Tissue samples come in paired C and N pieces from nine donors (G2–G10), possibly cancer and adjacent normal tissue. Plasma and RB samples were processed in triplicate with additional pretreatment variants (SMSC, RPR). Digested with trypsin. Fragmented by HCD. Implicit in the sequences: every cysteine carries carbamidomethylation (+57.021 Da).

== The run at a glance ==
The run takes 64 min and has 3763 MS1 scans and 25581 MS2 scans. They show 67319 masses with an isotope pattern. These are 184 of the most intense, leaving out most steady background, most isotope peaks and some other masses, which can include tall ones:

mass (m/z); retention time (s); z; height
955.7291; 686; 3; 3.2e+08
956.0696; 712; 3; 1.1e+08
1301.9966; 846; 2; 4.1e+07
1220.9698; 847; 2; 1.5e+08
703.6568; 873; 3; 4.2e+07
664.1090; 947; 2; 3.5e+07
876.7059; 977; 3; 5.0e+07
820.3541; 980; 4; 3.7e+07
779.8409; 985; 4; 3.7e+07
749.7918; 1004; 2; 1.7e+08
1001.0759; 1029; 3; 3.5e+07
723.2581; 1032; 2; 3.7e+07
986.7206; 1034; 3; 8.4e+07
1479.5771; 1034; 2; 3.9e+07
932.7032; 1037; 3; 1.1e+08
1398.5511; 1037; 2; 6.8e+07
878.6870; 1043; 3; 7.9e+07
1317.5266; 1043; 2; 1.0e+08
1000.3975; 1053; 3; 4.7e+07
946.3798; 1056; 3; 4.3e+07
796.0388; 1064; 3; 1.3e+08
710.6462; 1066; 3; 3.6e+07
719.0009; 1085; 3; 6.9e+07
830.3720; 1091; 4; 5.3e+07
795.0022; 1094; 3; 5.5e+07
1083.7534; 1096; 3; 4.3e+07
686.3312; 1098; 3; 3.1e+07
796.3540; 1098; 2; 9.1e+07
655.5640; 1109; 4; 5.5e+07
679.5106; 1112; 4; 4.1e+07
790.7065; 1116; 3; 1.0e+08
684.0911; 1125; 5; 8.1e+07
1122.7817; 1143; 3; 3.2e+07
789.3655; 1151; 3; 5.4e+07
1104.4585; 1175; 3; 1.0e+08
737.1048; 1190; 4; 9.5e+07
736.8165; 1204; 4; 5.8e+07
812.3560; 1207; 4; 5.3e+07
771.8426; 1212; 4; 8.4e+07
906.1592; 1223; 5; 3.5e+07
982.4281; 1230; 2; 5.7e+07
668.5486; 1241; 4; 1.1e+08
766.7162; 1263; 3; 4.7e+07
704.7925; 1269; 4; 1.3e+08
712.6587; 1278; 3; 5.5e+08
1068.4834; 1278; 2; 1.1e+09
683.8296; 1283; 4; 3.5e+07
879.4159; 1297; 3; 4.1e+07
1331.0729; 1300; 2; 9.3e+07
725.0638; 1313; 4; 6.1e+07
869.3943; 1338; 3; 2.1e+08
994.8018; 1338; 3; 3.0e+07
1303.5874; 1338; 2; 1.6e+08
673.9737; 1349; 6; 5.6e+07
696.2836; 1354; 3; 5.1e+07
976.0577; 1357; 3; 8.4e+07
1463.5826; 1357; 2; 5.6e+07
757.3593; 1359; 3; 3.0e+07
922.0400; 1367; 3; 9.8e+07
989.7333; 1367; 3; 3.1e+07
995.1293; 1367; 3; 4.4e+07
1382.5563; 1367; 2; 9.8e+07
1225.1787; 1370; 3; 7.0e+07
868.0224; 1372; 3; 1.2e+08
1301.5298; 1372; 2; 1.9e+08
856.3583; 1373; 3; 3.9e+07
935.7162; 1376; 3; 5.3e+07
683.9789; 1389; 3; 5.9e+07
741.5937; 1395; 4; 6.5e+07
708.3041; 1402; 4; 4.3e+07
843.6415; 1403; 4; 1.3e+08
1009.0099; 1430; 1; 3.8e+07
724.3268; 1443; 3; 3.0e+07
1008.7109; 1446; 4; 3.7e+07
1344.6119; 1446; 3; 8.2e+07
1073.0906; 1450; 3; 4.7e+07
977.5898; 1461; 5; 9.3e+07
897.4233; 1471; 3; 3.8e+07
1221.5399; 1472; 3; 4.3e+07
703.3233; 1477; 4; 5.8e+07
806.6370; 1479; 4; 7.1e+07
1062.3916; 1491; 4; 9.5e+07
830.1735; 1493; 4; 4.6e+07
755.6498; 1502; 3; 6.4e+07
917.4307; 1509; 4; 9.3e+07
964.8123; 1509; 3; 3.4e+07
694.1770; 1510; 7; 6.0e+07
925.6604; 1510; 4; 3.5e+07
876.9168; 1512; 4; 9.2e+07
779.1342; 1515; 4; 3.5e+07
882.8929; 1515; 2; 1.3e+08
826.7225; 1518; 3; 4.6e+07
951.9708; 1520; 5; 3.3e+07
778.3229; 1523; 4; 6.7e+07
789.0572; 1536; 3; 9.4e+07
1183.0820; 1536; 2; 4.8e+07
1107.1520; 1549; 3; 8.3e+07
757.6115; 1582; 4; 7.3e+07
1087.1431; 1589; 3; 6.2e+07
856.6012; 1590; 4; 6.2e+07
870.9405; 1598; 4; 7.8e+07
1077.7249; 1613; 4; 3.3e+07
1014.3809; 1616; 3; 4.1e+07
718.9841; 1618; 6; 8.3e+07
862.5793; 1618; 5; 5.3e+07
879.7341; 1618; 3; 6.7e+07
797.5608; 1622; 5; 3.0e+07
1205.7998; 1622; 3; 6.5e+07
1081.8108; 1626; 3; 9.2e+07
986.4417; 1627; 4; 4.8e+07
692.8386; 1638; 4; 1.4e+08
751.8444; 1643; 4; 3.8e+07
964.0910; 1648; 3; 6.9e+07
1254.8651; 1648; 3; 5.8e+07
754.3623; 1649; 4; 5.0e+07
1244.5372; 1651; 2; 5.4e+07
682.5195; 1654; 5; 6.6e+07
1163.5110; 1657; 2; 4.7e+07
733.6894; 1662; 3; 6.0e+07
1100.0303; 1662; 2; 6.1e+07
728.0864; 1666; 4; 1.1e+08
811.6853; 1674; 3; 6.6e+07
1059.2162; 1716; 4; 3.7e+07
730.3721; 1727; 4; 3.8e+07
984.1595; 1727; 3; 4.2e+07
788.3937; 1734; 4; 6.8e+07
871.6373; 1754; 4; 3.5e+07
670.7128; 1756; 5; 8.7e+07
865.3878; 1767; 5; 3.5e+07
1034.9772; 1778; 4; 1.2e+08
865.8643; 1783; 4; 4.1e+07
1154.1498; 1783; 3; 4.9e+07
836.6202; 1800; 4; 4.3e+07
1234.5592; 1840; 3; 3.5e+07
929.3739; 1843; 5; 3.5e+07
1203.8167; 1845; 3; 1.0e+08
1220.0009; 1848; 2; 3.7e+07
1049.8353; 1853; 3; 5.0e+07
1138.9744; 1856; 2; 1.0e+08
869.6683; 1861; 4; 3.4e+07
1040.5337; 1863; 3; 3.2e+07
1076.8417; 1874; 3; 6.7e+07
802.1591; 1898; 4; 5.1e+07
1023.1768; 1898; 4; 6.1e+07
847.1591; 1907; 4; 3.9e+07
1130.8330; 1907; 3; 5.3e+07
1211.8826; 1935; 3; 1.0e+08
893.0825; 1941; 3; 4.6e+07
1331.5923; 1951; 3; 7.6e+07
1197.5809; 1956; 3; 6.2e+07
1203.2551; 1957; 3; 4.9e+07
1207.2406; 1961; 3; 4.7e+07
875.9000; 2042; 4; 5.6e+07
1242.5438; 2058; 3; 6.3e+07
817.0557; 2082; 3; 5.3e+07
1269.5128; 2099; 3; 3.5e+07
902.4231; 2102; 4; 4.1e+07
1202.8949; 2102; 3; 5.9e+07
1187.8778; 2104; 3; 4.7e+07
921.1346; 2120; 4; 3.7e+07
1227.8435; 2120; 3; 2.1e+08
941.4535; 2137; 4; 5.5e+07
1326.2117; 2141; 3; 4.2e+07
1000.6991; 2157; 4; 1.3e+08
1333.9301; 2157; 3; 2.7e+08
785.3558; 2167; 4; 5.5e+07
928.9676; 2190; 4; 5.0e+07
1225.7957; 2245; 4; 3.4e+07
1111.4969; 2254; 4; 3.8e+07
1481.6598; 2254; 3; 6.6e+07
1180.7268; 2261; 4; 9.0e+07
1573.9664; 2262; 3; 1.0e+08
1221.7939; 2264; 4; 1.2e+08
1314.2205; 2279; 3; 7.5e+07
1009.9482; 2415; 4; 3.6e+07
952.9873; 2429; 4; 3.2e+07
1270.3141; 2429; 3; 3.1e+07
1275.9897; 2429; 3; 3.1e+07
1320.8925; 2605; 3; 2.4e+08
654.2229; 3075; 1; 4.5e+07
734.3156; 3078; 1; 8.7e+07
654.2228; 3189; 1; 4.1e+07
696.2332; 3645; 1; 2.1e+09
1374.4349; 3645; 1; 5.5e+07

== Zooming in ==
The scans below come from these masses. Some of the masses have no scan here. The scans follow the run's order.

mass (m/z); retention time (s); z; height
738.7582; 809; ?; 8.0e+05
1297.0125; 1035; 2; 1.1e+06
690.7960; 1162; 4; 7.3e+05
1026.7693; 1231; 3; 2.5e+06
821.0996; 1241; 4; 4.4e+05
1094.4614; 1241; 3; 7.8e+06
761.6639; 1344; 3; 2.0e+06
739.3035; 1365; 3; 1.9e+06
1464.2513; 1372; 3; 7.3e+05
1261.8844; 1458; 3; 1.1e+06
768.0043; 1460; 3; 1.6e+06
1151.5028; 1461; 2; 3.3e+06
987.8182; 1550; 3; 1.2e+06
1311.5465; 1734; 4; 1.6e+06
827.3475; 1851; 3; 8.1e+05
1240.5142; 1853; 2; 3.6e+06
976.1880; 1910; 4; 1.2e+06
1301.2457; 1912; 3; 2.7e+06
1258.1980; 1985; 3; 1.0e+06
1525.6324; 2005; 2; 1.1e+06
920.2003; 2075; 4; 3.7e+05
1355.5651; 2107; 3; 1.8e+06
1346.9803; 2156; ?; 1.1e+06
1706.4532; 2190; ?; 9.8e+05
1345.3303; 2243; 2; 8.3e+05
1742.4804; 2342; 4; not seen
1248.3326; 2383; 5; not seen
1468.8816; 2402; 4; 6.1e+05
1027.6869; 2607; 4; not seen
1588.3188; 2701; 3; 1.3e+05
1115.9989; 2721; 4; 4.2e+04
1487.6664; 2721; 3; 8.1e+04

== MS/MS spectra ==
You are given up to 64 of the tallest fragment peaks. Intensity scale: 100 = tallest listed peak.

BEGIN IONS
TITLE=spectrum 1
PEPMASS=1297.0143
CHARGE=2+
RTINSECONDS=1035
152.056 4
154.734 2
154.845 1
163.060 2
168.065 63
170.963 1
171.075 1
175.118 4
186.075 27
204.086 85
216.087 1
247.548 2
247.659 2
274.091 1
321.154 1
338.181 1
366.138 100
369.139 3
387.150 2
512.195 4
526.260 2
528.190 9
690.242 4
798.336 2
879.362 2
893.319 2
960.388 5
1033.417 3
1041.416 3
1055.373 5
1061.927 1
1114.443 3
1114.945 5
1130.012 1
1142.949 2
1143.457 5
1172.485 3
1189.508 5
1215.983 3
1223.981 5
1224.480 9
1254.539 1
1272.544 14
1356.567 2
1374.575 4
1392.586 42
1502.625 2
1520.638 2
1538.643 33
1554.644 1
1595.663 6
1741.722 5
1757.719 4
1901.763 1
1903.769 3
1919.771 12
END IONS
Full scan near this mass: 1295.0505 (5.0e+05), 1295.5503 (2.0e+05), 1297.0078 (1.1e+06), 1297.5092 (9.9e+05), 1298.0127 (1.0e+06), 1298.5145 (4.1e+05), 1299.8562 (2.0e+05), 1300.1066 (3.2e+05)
Best hit: EEQYN(HexNAc3Hex4Fuc1)STYR (0.90)
Matched peaks: 168.065 is oxonium HexNAc-2H2O, 175.118 is y1+, 186.075 is oxonium HexNAc-H2O, 204.086 is oxonium HexNAc, 321.154 is y2-NH3+, 338.181 is y2+, 366.138 is oxonium HexHexNAc, 369.139 is b3-H2O+, 387.150 is b3+, 512.195 is oxonium HexHexNAcFuc, 526.260 is y4+, 528.190 is oxonium Hex2HexNAc, 798.336 is Y2++, 879.362 is Y3++, 960.388 is Y4++, 1041.416 is Y5++, 1189.508 is Y0+, 1392.586 is Y1+, 1538.643 is Y1+Fuc+, 1595.663 is Y2+, 1741.722 is Y2+Fuc+, 1757.719 is Y3+, 1919.771 is Y4+

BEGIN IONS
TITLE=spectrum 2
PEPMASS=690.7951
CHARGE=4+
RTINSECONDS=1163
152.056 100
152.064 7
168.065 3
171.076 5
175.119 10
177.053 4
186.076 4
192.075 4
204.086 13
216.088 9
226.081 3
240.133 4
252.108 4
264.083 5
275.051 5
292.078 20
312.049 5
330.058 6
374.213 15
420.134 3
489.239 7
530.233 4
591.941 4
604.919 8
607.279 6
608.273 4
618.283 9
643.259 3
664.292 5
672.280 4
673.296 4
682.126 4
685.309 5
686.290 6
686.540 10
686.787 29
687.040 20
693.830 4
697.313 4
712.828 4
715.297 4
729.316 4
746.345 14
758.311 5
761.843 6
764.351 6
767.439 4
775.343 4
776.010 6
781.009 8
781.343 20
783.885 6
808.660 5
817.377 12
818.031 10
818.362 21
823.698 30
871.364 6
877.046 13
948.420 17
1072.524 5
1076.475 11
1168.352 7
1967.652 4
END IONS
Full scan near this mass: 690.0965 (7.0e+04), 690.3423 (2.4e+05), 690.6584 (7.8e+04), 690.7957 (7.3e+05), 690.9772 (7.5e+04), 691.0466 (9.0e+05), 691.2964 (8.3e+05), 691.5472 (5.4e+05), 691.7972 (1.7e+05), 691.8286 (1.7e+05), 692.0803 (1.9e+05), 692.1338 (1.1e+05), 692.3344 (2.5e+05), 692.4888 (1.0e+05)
Best hit: MCQGNRDENQSINHQMAQEDAQR (0.99)
Matched peaks: 175.119 is y1+, 264.083 is a2+, 292.078 is b2+, 374.213 is y3+, 420.134 is b3+, 489.239 is y4+, 530.233 is y9-NH3++, 604.919 is b15+++, 618.283 is y5+, 664.292 is y11++, 672.280 is b17+++, 686.290 is parent-H2O++++, 686.540 is parent-NH3++++, 686.787 is parent-NH3++++ isotope, 687.040 is parent-NH3++++ 2nd isotope, 729.316 is y6-NH3+, 746.345 is y6+, 764.351 is y13++, 781.009 is y20+++, 781.343 is y20+++ isotope, 817.377 is y7+, 823.698 is y21+++, 877.046 is y22+++, 948.420 is y8+, 1076.475 is y9+

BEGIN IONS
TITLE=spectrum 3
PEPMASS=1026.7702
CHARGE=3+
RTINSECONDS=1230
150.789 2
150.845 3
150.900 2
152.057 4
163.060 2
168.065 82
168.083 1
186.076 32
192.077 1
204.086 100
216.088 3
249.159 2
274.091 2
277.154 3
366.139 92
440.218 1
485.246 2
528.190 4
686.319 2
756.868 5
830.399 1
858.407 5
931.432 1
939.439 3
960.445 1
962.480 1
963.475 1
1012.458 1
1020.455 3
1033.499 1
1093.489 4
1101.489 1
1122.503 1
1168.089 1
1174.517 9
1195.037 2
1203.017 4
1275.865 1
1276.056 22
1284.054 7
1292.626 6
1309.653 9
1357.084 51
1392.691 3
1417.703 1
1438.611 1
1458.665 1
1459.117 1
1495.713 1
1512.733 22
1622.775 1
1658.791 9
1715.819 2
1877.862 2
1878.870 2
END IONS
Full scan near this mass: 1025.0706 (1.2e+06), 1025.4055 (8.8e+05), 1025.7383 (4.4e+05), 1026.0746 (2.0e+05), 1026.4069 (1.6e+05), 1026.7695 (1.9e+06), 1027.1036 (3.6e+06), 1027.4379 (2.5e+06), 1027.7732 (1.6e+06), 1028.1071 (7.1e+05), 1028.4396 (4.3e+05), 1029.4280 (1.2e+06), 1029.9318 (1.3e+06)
Best hit: YLYLASN(HexNAc4Hex5Fuc1)HSNK (0.90)
Matched peaks: 168.065 is oxonium HexNAc-2H2O, 186.076 is oxonium HexNAc-H2O, 204.086 is oxonium HexNAc, 249.159 is a2+, 277.154 is b2+, 366.139 is oxonium HexHexNAc, 440.218 is b3+, 485.246 is y4+, 528.190 is oxonium Hex2HexNAc, 686.319 is y6+, 756.868 is Y1++, 858.407 is Y2++, 931.432 is Y2+Fuc++, 939.439 is Y3++, 962.480 is b8+, 963.475 is b8+ isotope, 1020.455 is Y4++, 1033.499 is y9+, 1101.489 is Y5++, 1309.653 is Y0+, 1512.733 is Y1+, 1658.791 is Y1+Fuc+, 1715.819 is Y2+, 1877.862 is Y3+, 1878.870 is Y3+ isotope

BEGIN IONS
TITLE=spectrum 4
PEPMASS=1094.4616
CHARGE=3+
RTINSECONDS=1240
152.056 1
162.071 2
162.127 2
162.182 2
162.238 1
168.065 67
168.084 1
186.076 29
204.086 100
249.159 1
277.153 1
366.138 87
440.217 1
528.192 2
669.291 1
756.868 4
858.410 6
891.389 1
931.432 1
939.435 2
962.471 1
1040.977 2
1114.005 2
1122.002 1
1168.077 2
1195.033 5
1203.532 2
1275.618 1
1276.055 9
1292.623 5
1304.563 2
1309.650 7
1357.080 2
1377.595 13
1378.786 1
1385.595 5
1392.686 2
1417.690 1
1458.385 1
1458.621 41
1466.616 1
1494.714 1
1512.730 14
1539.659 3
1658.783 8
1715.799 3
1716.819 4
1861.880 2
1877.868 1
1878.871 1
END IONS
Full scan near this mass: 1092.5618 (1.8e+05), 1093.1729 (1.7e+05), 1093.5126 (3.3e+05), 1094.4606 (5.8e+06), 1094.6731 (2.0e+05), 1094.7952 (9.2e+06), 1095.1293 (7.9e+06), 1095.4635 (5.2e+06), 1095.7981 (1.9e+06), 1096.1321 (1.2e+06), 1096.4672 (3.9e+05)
Best hit: YLYLASN(HexNAc5Hex5Fuc1)HSNK (0.90)
Matched peaks: 168.065 is oxonium HexNAc-2H2O, 186.076 is oxonium HexNAc-H2O, 204.086 is oxonium HexNAc, 249.159 is a2+, 277.153 is b2+, 366.138 is oxonium HexHexNAc, 440.217 is b3+, 528.192 is oxonium Hex2HexNAc, 669.291 is y6-NH3+, 756.868 is Y1++, 858.410 is Y2++, 931.432 is Y2+Fuc++, 939.435 is Y3++, 962.471 is b8+, 1309.650 is Y0+, 1512.730 is Y1+, 1658.783 is Y1+Fuc+, 1715.799 is Y2+, 1861.880 is Y2+Fuc+, 1877.868 is Y3+, 1878.871 is Y3+ isotope

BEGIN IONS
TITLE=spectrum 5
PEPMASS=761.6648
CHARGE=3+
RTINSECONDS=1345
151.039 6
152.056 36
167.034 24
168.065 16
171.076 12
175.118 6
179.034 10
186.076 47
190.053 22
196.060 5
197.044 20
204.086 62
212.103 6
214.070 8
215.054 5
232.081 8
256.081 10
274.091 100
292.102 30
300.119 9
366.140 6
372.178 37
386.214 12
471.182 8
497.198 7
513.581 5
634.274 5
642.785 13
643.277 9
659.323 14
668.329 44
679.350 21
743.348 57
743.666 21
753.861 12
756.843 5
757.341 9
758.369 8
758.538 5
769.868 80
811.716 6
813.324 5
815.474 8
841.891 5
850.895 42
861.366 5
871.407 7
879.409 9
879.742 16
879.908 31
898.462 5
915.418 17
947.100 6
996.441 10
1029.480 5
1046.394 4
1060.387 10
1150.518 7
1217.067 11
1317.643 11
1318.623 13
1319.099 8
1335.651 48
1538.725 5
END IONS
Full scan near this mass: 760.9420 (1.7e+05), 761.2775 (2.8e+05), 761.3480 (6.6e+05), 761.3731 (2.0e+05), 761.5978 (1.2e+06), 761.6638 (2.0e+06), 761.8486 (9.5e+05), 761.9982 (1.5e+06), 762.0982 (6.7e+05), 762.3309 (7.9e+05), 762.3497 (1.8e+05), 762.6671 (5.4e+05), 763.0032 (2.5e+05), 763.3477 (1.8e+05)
Best hit: unassigned

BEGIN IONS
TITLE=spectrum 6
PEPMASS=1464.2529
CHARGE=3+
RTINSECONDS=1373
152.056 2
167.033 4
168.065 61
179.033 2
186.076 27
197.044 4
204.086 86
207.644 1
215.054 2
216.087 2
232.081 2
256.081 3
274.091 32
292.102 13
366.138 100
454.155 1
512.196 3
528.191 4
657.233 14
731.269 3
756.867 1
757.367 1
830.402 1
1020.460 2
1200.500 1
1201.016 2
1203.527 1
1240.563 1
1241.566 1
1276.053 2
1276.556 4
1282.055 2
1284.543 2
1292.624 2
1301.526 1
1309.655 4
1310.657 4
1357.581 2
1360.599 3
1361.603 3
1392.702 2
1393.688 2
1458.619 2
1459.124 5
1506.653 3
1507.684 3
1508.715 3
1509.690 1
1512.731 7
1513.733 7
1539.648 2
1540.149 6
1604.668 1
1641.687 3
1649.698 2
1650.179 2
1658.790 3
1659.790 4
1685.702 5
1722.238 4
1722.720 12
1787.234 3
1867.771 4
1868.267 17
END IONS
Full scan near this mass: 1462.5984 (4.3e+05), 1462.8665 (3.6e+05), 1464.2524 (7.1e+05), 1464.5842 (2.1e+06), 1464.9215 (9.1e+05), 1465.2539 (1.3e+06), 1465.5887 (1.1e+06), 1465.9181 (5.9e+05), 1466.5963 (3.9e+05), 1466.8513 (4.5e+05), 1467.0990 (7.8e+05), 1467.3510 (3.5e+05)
Best hit: no confident match

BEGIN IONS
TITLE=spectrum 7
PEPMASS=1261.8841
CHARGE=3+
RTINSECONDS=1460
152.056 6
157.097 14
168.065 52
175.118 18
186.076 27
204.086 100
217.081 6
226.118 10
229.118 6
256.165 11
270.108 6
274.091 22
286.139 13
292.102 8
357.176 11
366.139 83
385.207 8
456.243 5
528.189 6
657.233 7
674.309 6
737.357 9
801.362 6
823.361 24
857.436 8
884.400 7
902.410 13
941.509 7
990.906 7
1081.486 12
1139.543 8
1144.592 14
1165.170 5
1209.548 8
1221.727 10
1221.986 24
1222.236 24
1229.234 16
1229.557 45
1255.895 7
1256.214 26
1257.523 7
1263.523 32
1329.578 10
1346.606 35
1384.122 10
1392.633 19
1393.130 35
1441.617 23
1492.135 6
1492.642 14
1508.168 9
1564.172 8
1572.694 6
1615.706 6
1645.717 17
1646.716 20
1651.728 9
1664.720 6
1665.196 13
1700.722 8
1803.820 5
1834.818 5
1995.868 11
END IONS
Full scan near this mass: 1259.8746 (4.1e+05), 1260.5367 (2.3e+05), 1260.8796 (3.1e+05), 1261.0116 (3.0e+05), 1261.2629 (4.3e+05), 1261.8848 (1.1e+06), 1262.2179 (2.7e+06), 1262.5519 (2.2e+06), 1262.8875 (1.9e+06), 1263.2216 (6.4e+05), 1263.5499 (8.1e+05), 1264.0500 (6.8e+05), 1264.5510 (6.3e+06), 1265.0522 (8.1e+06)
Best hit: unknown

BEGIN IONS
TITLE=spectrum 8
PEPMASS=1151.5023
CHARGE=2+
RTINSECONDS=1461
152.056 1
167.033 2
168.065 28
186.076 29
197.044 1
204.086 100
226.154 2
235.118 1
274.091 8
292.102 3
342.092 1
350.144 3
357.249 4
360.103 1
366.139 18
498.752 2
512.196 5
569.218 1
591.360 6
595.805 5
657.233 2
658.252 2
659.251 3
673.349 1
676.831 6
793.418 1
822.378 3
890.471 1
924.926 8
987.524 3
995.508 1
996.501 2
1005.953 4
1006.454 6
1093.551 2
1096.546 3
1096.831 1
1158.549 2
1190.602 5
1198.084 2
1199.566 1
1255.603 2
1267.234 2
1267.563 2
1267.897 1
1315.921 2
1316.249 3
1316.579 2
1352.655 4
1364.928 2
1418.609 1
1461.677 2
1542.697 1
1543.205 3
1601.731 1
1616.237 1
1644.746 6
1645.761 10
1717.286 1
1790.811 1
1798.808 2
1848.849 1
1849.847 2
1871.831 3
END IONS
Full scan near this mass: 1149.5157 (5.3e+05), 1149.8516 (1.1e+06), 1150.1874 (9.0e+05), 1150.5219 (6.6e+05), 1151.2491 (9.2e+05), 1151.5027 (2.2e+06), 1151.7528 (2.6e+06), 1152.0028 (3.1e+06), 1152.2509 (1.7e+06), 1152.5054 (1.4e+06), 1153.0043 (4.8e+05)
Best hit: no peptide assigned

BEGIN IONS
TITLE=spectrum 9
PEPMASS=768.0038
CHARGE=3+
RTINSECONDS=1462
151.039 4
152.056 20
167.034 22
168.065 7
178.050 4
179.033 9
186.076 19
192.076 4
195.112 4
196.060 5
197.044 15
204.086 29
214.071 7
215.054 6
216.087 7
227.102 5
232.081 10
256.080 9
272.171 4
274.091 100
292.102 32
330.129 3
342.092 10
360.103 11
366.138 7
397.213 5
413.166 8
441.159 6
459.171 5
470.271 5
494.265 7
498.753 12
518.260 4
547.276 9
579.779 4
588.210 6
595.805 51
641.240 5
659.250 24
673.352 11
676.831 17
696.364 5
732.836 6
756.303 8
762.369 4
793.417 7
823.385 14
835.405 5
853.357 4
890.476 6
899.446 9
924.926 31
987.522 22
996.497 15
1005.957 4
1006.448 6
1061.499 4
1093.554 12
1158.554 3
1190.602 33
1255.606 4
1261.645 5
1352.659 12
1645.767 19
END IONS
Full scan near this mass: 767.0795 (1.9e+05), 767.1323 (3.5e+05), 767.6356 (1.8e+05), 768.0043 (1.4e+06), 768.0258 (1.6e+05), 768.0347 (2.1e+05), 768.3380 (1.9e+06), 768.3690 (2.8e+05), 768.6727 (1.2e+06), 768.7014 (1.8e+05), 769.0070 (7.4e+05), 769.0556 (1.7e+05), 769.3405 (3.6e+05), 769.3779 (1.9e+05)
Best hit: EDDVEAPPPPEPT(O-HexNAc1Hex1NeuAc1)PR (0.90)
Matched peaks: 168.065 is oxonium HexNAc-2H2O, 186.076 is oxonium HexNAc-H2O, 195.112 is int PP, 204.086 is oxonium HexNAc, 227.102 is int PE, 272.171 is y2+, 274.091 is oxonium NeuAc-H2O, 292.102 is oxonium NeuAc, 330.129 is int DDV, 342.092 is b3-H2O+, 360.103 is b3+, 366.138 is oxonium HexHexNAc, 397.213 is y7++, 441.159 is b4-H2O+, 459.171 is b4+, 470.271 is y4+, 494.265 is y9++, 518.260 is int PPPPE, 588.210 is b5+, 641.240 is b6-H2O+, 659.250 is b6+, 696.364 is y6+, 756.303 is b7+, 793.417 is y7+, 823.385 is Y0++, 853.357 is b8+, 890.476 is y8+, 924.926 is Y1++, 987.522 is y9+, 1645.767 is Y0+

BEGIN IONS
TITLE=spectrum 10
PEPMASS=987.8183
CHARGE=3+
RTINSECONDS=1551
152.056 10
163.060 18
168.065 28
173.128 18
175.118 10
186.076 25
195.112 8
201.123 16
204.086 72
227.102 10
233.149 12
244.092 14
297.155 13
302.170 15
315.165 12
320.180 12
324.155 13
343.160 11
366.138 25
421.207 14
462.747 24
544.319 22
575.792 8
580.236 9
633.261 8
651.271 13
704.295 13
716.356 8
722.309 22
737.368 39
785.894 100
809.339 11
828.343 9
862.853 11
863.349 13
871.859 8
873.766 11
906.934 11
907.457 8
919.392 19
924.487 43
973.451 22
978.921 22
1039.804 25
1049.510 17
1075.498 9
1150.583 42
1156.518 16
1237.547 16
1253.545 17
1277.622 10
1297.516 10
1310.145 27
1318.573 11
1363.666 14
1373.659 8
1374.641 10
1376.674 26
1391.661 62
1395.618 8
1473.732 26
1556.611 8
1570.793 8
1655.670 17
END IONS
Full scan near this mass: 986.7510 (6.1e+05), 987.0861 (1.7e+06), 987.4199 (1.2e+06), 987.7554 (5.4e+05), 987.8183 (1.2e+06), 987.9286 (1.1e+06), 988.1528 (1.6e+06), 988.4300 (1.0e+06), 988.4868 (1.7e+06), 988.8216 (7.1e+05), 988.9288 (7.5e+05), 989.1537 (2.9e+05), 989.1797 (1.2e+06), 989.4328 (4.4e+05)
Best hit: EGGVPGTRPGSPGQNPPPEPEPPADQQLR (0.90)
Matched peaks: 175.118 is y1+, 195.112 is int PP, 227.102 is int PE, 244.092 is b3+, 315.165 is a4+, 324.155 is int PPE, 343.160 is b4+, 421.207 is int PPPE, 462.747 is y8++, 544.319 is y4+, 575.792 is y10++, 737.368 is y13++, 785.894 is y14++, 907.457 is y8-NH3+, 924.487 is y8+, 1150.583 is y10+, 1277.622 is b14+, 1310.145 is y25++, 1363.666 is a15+, 1373.659 is b15-H2O+, 1374.641 is b15-NH3+, 1376.674 is y12+, 1391.661 is b15+, 1473.732 is y13+, 1570.793 is y14+

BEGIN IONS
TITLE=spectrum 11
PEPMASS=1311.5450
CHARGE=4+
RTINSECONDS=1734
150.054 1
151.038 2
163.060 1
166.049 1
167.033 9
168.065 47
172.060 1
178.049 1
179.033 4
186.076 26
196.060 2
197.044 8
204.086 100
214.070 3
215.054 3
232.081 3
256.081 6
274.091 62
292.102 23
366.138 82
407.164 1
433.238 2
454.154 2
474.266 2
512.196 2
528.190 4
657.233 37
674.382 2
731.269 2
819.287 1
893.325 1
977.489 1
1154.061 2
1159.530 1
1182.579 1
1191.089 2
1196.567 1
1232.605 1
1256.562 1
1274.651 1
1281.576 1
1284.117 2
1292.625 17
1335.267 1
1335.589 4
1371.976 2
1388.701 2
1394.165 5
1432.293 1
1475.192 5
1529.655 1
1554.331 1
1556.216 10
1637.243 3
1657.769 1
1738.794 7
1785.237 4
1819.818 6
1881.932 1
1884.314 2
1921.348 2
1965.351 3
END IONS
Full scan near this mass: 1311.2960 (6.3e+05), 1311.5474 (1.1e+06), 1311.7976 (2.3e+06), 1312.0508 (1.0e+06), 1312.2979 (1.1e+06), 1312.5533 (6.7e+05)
Best hit: NNATVHEQVGGPSLTSDLQAQSK carrying about 2862 Da of N-glycan of unsettled composition (0.90)
Matched peaks: 168.065 is oxonium HexNAc-2H2O, 186.076 is oxonium HexNAc-H2O, 204.086 is oxonium HexNAc, 274.091 is oxonium NeuAc-H2O, 292.102 is oxonium NeuAc, 366.138 is oxonium HexHexNAc, 433.238 is y4+, 512.196 is oxonium HexHexNAcFuc, 528.190 is oxonium Hex2HexNAc, 657.233 is oxonium HexHexNAcNeuAc, 674.382 is y6+, 977.489 is y9+, 1191.089 is Y0++, 1274.651 is y12+, 1292.625 is Y1++, 1388.701 is y14+, 1394.165 is Y2++, 1475.192 is Y3++, 1556.216 is Y4++, 1637.243 is Y5++, 1881.932 is y18+

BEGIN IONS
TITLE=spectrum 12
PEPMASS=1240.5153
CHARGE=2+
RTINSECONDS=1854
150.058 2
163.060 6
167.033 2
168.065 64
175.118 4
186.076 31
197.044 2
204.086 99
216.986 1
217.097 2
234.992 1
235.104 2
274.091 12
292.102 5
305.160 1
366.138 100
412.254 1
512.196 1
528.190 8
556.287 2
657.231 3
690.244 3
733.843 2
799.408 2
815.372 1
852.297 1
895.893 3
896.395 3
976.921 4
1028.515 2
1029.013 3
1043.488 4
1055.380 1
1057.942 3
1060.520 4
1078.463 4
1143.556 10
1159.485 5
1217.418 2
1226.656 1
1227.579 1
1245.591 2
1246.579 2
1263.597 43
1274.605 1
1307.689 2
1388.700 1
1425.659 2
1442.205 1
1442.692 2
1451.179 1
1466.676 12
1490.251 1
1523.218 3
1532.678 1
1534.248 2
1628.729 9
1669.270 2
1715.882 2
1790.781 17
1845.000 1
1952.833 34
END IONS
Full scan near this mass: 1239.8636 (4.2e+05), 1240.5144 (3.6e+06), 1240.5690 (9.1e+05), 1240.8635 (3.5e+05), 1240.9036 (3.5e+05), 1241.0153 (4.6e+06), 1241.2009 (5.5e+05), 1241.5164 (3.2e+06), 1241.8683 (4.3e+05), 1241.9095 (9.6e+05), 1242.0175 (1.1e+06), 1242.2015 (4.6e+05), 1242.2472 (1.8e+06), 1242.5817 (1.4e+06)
Best hit: FNGSVSFFR with an N-glycan of about 1420 Da, composition not settled (0.90)
Matched peaks: 168.065 is oxonium HexNAc-2H2O, 175.118 is y1+, 186.076 is oxonium HexNAc-H2O, 204.086 is oxonium HexNAc, 305.160 is y2-NH3+, 366.138 is oxonium HexHexNAc, 528.190 is oxonium Hex2HexNAc, 556.287 is y4+, 733.843 is Y2++, 799.408 is y7+, 895.893 is Y4++, 896.395 is Y4++ isotope, 976.921 is Y5++, 1060.520 is Y0+, 1263.597 is Y1+, 1466.676 is Y2+, 1628.729 is Y3+, 1790.781 is Y4+, 1952.833 is Y5+

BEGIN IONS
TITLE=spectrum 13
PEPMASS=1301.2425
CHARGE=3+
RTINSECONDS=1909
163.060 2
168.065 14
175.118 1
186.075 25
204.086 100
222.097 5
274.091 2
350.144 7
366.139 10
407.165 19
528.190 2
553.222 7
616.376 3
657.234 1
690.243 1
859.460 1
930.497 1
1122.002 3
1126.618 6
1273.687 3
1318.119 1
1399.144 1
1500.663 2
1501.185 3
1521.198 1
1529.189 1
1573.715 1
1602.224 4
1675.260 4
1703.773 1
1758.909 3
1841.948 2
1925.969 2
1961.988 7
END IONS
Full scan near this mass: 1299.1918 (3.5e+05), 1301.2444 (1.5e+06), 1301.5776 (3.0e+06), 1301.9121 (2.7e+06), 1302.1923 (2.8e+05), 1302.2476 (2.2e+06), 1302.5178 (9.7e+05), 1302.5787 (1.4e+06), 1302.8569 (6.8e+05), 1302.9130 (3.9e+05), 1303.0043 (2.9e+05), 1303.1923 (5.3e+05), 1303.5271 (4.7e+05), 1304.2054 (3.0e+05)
Best hit: NGSGAVFPVAGADVQTLR carrying about 2143 Da of N-glycan of unsettled composition (0.90)
Matched peaks: 168.065 is oxonium HexNAc-2H2O, 175.118 is y1+, 186.075 is oxonium HexNAc-H2O, 204.086 is oxonium HexNAc, 366.139 is oxonium HexHexNAc, 528.190 is oxonium Hex2HexNAc, 616.376 is y5+, 859.460 is y8+, 930.497 is y9+, 1126.618 is y11+, 1273.687 is y12+, 1758.909 is Y0+, 1961.988 is Y1+

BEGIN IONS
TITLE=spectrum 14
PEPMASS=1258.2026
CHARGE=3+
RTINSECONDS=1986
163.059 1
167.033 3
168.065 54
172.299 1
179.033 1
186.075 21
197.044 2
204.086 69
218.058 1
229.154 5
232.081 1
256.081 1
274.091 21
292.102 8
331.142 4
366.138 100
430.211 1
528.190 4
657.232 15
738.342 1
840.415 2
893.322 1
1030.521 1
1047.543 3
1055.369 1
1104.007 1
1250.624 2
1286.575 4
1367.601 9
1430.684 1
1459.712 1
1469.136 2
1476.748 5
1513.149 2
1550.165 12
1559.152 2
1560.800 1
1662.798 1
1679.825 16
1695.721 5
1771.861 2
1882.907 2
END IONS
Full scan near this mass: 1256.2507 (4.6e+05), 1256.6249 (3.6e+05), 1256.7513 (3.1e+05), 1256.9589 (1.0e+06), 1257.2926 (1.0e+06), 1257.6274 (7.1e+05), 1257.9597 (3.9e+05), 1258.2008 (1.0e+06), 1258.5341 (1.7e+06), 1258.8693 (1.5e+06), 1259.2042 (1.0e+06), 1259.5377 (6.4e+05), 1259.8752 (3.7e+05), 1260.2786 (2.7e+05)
Best hit: CGLVPVLAENYNK plus an N-glycan near 2296 Da; its composition is open (0.90)
Matched peaks: 168.065 is oxonium HexNAc-2H2O, 186.075 is oxonium HexNAc-H2O, 204.086 is oxonium HexNAc, 218.058 is b2+, 331.142 is b3+, 366.138 is oxonium HexHexNAc, 430.211 is b4+, 528.190 is oxonium Hex2HexNAc, 738.342 is y6+, 840.415 is Y1++, 1030.521 is y9-NH3+, 1047.543 is y9+, 1104.007 is Y4++, 1476.748 is Y0+, 1679.825 is Y1+, 1882.907 is Y2+

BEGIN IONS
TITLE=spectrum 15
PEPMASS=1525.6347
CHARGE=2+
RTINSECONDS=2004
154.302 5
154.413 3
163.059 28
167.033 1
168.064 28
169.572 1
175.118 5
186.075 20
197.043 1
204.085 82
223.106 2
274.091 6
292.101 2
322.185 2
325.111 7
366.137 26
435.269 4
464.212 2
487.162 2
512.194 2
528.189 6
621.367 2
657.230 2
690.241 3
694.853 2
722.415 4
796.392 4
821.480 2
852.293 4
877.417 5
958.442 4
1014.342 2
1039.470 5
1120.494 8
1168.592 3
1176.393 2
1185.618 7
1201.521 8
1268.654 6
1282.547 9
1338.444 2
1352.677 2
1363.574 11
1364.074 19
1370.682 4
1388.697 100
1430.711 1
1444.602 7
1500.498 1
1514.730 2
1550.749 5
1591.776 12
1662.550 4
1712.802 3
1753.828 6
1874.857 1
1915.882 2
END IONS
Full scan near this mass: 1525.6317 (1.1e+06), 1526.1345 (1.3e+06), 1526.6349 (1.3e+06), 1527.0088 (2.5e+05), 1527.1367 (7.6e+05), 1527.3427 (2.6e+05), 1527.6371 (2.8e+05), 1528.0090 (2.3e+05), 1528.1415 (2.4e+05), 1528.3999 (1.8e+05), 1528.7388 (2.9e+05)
Best hit: SYNVTSVLFR with an N-glycan of about 1865 Da, composition not settled (0.90)
Matched peaks: 168.064 is oxonium HexNAc-2H2O, 175.118 is y1+, 186.075 is oxonium HexNAc-H2O, 204.085 is oxonium HexNAc, 223.106 is a2+, 322.185 is y2+, 366.137 is oxonium HexHexNAc, 435.269 is y3+, 464.212 is b4+, 528.189 is oxonium Hex2HexNAc, 621.367 is y5+, 694.853 is Y1++, 722.415 is y6+, 796.392 is Y2++, 821.480 is y7+, 877.417 is Y3++, 958.442 is Y4++, 1039.470 is Y5++, 1185.618 is Y0+, 1388.697 is Y1+, 1591.776 is Y2+, 1753.828 is Y3+, 1915.882 is Y4+

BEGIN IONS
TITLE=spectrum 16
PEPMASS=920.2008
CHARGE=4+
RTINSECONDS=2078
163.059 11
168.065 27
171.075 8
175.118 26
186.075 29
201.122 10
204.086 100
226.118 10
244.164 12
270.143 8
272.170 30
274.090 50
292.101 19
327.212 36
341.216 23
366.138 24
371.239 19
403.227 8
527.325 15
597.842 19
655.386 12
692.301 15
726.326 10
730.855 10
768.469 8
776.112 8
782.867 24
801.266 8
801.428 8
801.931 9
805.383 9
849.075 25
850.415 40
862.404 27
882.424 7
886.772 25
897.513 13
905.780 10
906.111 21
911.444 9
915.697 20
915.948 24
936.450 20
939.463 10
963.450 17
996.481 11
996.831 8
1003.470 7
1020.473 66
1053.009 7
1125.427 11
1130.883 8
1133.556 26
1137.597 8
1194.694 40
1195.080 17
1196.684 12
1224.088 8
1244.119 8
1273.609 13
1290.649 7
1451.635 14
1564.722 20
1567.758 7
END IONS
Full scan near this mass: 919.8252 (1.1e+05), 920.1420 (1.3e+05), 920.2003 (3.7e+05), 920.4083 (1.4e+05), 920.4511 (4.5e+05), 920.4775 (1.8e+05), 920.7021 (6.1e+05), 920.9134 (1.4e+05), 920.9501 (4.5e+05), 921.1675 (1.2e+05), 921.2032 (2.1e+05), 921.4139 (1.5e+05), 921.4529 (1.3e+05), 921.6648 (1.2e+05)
Best hit: S(ph)TVCKPRSPKPAAPAAPPFSSSSGVLGTGLCELDR (0.45); alternatively STVCKPRS(ph)PKPAAPAAPPFSSSSGVLGTGLCELDR (0.35); alternatively ST(ph)VCKPRSPKPAAPAAPPFSSSSGVLGTGLCELDR (0.10)
Positional isomers that this scan does not fully resolve.
Matched peaks for the leading candidate: 171.075 is b2-H3PO4+, 175.118 is y1+, 270.143 is b3-H3PO4+, 403.227 is y3+, 692.301 is y5+, 730.855 is b13++, 801.428 is b16-H3PO4++, 801.931 is b16-H3PO4++ isotope, 805.383 is y6+, 849.075 is b25+++, 850.415 is b16++, 862.404 is y7+, 886.772 is b26+++, 905.780 is b27+++, 906.111 is b27+++ isotope, 915.697 is parent-H2O++++, 915.948 is parent-NH3++++, 939.463 is b28+++, 963.450 is y8+, 1020.473 is y9+, 1133.556 is y10+

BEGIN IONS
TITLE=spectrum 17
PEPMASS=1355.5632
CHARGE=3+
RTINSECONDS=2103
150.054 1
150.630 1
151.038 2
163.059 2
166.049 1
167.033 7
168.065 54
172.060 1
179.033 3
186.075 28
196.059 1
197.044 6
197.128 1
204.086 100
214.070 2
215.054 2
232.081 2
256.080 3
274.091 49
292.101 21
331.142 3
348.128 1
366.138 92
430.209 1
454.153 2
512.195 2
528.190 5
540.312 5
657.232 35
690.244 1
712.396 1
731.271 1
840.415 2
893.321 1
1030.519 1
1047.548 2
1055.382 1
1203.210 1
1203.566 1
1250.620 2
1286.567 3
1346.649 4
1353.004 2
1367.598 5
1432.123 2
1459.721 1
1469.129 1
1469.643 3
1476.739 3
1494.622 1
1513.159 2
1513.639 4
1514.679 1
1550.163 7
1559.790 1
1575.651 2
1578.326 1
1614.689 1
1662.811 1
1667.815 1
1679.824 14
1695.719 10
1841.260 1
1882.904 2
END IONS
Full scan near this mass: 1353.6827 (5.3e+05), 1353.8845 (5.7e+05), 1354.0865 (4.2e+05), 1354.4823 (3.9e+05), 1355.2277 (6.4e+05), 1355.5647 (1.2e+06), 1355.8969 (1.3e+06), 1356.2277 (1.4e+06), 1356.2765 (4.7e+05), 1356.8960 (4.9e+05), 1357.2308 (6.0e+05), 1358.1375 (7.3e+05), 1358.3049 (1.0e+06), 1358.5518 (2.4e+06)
Best hit: unassigned

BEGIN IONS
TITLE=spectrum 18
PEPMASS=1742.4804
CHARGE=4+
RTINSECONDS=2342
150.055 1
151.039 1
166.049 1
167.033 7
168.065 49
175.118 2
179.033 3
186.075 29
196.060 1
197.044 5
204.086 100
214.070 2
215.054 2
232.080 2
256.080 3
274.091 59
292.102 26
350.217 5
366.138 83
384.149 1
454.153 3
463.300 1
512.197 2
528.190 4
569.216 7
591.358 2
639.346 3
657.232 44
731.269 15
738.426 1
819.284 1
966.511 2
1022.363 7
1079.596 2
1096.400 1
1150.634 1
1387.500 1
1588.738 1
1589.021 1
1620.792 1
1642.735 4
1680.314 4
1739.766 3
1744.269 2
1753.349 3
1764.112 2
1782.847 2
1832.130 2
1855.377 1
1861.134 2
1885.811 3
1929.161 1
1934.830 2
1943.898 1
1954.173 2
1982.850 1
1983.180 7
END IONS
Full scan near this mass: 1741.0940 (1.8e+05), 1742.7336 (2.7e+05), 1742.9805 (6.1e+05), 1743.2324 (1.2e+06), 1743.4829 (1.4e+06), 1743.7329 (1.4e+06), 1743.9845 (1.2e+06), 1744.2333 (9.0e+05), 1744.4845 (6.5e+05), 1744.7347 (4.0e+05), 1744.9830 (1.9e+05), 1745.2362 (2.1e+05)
Best hit: VIHLQFNNIASITDDTFCKANDTSYIR, glycosylated (about 3809 Da of glycan, composition uncertain), taking the precursor as the M+1 isotope peak (0.90)
Matched peaks: 168.065 is oxonium HexNAc-2H2O, 175.118 is y1+, 186.075 is oxonium HexNAc-H2O, 204.086 is oxonium HexNAc, 274.091 is oxonium NeuAc-H2O, 292.102 is oxonium NeuAc, 350.217 is b3+, 366.138 is oxonium HexHexNAc, 463.300 is b4+, 512.197 is oxonium HexHexNAcFuc, 528.190 is oxonium Hex2HexNAc, 591.358 is b5+, 639.346 is y5+, 657.232 is oxonium HexHexNAcNeuAc, 738.426 is b6+, 966.511 is b8+, 1079.596 is b9+, 1150.634 is b10+, 1680.314 is Y1++, 1753.349 is Y1+Fuc++, 1943.898 is Y4++

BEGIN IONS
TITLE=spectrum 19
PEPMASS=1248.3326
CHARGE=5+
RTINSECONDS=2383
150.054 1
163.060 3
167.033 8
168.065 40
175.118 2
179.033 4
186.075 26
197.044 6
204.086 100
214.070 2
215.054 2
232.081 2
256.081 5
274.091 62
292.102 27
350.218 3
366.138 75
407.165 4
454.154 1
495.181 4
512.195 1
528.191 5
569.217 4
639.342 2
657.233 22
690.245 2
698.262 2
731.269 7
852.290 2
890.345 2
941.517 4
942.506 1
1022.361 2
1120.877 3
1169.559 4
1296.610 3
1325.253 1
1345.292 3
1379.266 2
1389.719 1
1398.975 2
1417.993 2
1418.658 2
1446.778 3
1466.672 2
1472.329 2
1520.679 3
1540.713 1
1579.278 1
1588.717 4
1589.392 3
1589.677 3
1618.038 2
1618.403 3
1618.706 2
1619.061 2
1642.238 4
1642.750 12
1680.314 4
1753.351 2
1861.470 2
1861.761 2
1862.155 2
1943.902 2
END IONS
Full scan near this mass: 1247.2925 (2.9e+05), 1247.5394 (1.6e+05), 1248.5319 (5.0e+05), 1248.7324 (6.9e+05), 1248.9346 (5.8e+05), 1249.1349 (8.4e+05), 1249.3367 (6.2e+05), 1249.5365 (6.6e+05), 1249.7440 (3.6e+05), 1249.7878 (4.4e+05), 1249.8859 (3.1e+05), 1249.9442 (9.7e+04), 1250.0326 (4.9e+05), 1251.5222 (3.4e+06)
Best hit: unassigned

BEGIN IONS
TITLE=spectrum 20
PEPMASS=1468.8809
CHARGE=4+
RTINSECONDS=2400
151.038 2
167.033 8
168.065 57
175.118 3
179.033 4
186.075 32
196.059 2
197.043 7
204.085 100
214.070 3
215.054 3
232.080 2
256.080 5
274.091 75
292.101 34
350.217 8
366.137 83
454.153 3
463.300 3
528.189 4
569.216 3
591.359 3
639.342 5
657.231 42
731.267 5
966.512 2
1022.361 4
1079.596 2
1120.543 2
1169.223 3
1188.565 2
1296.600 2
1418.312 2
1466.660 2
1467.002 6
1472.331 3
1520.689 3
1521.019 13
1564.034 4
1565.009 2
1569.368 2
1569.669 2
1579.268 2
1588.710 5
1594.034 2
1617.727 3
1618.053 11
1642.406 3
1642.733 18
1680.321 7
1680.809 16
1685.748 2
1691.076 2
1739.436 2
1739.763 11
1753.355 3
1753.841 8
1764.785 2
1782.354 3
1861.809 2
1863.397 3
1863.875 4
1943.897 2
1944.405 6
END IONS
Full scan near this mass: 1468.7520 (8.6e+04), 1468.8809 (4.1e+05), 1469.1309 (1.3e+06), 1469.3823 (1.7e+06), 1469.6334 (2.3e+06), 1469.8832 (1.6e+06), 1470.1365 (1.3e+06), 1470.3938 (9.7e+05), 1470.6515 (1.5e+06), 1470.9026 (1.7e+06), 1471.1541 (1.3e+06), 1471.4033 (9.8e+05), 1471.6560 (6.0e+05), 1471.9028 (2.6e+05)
Best hit: VIHLQFNNIASITDDTFCKAN(HexNAc5Hex6Fuc1NeuAc2)DTSYIR (0.90)
Matched peaks: 168.065 is oxonium HexNAc-2H2O, 175.118 is y1+, 186.075 is oxonium HexNAc-H2O, 204.085 is oxonium HexNAc, 274.091 is oxonium NeuAc-H2O, 292.101 is oxonium NeuAc, 350.217 is b3+, 366.137 is oxonium HexHexNAc, 463.300 is b4+, 528.189 is oxonium Hex2HexNAc, 591.359 is b5+, 639.342 is y5+, 657.231 is oxonium HexHexNAcNeuAc, 966.512 is b8+, 1079.596 is b9+, 1120.543 is Y1+++, 1169.223 is Y1+Fuc+++, 1943.897 is Y4++, 1944.405 is Y4++ isotope

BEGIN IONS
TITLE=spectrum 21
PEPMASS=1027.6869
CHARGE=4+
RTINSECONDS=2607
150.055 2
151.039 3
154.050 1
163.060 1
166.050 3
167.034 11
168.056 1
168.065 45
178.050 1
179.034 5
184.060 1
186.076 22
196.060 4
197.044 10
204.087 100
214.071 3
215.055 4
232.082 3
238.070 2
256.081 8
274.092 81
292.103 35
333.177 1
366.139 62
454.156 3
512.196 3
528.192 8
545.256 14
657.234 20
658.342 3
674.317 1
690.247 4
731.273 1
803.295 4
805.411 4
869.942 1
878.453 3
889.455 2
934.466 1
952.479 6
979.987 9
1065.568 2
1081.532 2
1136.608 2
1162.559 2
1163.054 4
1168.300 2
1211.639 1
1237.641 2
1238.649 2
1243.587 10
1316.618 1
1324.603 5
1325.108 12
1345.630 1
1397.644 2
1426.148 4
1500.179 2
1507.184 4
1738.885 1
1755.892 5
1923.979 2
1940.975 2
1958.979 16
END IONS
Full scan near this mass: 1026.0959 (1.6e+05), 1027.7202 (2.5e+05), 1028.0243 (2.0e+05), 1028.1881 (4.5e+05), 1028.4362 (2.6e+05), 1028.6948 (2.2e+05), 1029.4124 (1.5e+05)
Best hit: YLGN(HexNAc4Hex5Fuc1NeuAc2)ATAIFFLPDEGK isolated at M+1 (0.90)
Matched peaks: 168.065 is oxonium HexNAc-2H2O, 186.076 is oxonium HexNAc-H2O, 204.087 is oxonium HexNAc, 274.092 is oxonium NeuAc-H2O, 292.103 is oxonium NeuAc, 333.177 is y3+, 366.139 is oxonium HexHexNAc, 512.196 is oxonium HexHexNAcFuc, 528.192 is oxonium Hex2HexNAc, 545.256 is y5+, 657.234 is oxonium HexHexNAcNeuAc, 658.342 is y6+, 674.317 is b7-NH3+, 805.411 is y7+, 878.453 is Y0++, 934.466 is b9-NH3+, 952.479 is y8+, 979.987 is Y1++, 1065.568 is y9+, 1081.532 is b10-NH3+, 1136.608 is y10+, 1162.559 is Y3++, 1163.054 is Y3++ isotope, 1211.639 is b11+, 1237.641 is y11+, 1238.649 is y11+ isotope, 1243.587 is Y4++, 1324.603 is Y5++, 1325.108 is Y5++ isotope, 1755.892 is Y0+, 1958.979 is Y1+

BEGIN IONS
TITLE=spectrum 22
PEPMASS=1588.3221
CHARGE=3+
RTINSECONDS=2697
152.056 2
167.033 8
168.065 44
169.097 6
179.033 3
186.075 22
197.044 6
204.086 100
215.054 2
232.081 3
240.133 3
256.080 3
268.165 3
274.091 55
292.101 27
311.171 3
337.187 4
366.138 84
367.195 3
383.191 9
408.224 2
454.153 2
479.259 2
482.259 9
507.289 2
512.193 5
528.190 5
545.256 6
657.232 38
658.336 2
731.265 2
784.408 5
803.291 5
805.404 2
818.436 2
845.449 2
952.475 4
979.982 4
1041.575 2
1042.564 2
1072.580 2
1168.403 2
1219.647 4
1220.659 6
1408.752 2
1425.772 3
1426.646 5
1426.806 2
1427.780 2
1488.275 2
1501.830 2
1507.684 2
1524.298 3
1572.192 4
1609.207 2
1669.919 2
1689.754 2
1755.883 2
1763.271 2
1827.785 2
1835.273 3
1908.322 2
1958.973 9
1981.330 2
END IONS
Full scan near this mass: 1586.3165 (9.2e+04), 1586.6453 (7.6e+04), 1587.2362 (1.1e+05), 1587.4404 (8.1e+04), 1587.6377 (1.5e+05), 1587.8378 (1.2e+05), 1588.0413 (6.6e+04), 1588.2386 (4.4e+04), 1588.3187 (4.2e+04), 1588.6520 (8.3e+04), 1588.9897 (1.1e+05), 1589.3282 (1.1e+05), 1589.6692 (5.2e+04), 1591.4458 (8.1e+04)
Best hit: YLGN(HexNAc5Hex6Fuc1NeuAc3)ATAIFFLPDEGK (0.90)
Matched peaks: 168.065 is oxonium HexNAc-2H2O, 186.075 is oxonium HexNAc-H2O, 204.086 is oxonium HexNAc, 274.091 is oxonium NeuAc-H2O, 292.101 is oxonium NeuAc, 366.138 is oxonium HexHexNAc, 512.193 is oxonium HexHexNAcFuc, 528.190 is oxonium Hex2HexNAc, 545.256 is y5+, 657.232 is oxonium HexHexNAcNeuAc, 658.336 is y6+, 805.404 is y7+, 952.475 is y8+, 979.982 is Y1++, 1219.647 is y11-H2O+, 1220.659 is y11-H2O+ isotope, 1755.883 is Y0+, 1958.973 is Y1+

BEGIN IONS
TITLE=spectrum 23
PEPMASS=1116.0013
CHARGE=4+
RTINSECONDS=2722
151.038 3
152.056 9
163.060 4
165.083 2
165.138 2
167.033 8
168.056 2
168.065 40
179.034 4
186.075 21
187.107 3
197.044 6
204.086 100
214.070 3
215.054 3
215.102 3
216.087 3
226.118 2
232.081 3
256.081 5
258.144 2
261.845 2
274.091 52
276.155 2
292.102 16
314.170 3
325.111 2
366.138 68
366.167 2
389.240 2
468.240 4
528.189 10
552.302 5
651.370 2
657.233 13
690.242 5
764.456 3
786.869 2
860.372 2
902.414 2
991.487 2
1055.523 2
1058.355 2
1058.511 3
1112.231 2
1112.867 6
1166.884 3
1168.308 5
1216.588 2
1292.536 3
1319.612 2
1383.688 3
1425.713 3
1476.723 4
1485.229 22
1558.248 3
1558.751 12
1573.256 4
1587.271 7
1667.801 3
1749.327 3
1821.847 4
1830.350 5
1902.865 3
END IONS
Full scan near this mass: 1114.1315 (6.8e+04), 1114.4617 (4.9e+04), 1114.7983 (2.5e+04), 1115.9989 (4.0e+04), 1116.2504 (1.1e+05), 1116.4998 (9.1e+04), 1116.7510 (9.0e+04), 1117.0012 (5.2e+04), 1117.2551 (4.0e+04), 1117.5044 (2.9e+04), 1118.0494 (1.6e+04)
Best hit: DVVTAAGDMLKDN(HexNAc3Hex4Fuc1NeuAc1)ATEEEILVYLEK (0.90)
Matched peaks: 168.065 is oxonium HexNAc-2H2O, 186.075 is oxonium HexNAc-H2O, 187.107 is a2+, 204.086 is oxonium HexNAc, 215.102 is b2+, 258.144 is y2-H2O+, 274.091 is oxonium NeuAc-H2O, 276.155 is y2+, 292.102 is oxonium NeuAc, 314.170 is b3+, 366.138 is oxonium HexHexNAc, 389.240 is y3+, 468.240 is b5-H2O+, 528.189 is oxonium Hex2HexNAc, 552.302 is y4+, 651.370 is y5+, 657.233 is oxonium HexHexNAcNeuAc, 764.456 is y6+, 860.372 is b9+, 1058.511 is b20++, 1216.588 is b12+, 1383.688 is Y0++, 1485.229 is Y1++, 1558.248 is Y1+Fuc++, 1667.801 is Y3++

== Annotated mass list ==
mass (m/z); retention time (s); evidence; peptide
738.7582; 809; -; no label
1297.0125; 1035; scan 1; EEQYN(HexNAc3Hex4Fuc1)STYR
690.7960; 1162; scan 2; MCQGNRDENQSINHQMAQEDAQR
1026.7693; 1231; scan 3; YLYLASN(HexNAc4Hex5Fuc1)HSNK
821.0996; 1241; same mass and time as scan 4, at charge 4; YLYLASN(HexNAc5Hex5Fuc1)HSNK
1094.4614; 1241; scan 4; YLYLASN(HexNAc5Hex5Fuc1)HSNK
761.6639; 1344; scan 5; no label
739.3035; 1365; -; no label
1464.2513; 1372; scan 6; no label
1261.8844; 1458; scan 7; no label
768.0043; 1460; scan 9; EDDVEAPPPPEPT(O-HexNAc1Hex1NeuAc1)PR
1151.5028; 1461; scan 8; no label
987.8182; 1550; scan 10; EGGVPGTRPGSPGQNPPPEPEPPADQQLR
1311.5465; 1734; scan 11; NNATVHEQVGGPSLTSDLQAQSK carrying about 2862 Da of N-glycan of unsettled composition
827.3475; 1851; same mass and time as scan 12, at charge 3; FNGSVSFFR, glycosylated (about 1420 Da of glycan, composition uncertain)
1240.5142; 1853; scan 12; FNGSVSFFR with an N-glycan of about 1420 Da, composition not settled
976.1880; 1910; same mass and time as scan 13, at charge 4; NGSGAVFPVAGADVQTLR plus an N-glycan near 2143 Da; its composition is open
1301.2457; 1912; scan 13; NGSGAVFPVAGADVQTLR with an N-glycan of about 2143 Da, composition not settled
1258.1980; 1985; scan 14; CGLVPVLAENYNK with an N-glycan of about 2296 Da, composition not settled
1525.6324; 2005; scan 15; SYNVTSVLFR, glycosylated (about 1865 Da of glycan, composition uncertain)
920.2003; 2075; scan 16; S(ph)TVCKPRSPKPAAPAAPPFSSSSGVLGTGLCELDR (site uncertain)
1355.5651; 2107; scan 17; no label
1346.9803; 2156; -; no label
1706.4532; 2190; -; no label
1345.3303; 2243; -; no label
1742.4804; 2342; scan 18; VIHLQFNNIASITDDTFCKANDTSYIR carrying about 3809 Da of N-glycan of unsettled composition, taking the precursor as the M+1 isotope peak
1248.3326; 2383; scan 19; no label
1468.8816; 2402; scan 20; VIHLQFNNIASITDDTFCKAN(HexNAc5Hex6Fuc1NeuAc2)DTSYIR
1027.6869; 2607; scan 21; YLGN(HexNAc4Hex5Fuc1NeuAc2)ATAIFFLPDEGK isolated at M+1
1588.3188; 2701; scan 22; YLGN(HexNAc5Hex6Fuc1NeuAc3)ATAIFFLPDEGK
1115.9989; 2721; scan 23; DVVTAAGDMLKDN(HexNAc3Hex4Fuc1NeuAc1)ATEEEILVYLEK
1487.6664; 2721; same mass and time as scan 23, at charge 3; DVVTAAGDMLKDN(HexNAc3Hex4Fuc1NeuAc1)ATEEEILVYLEK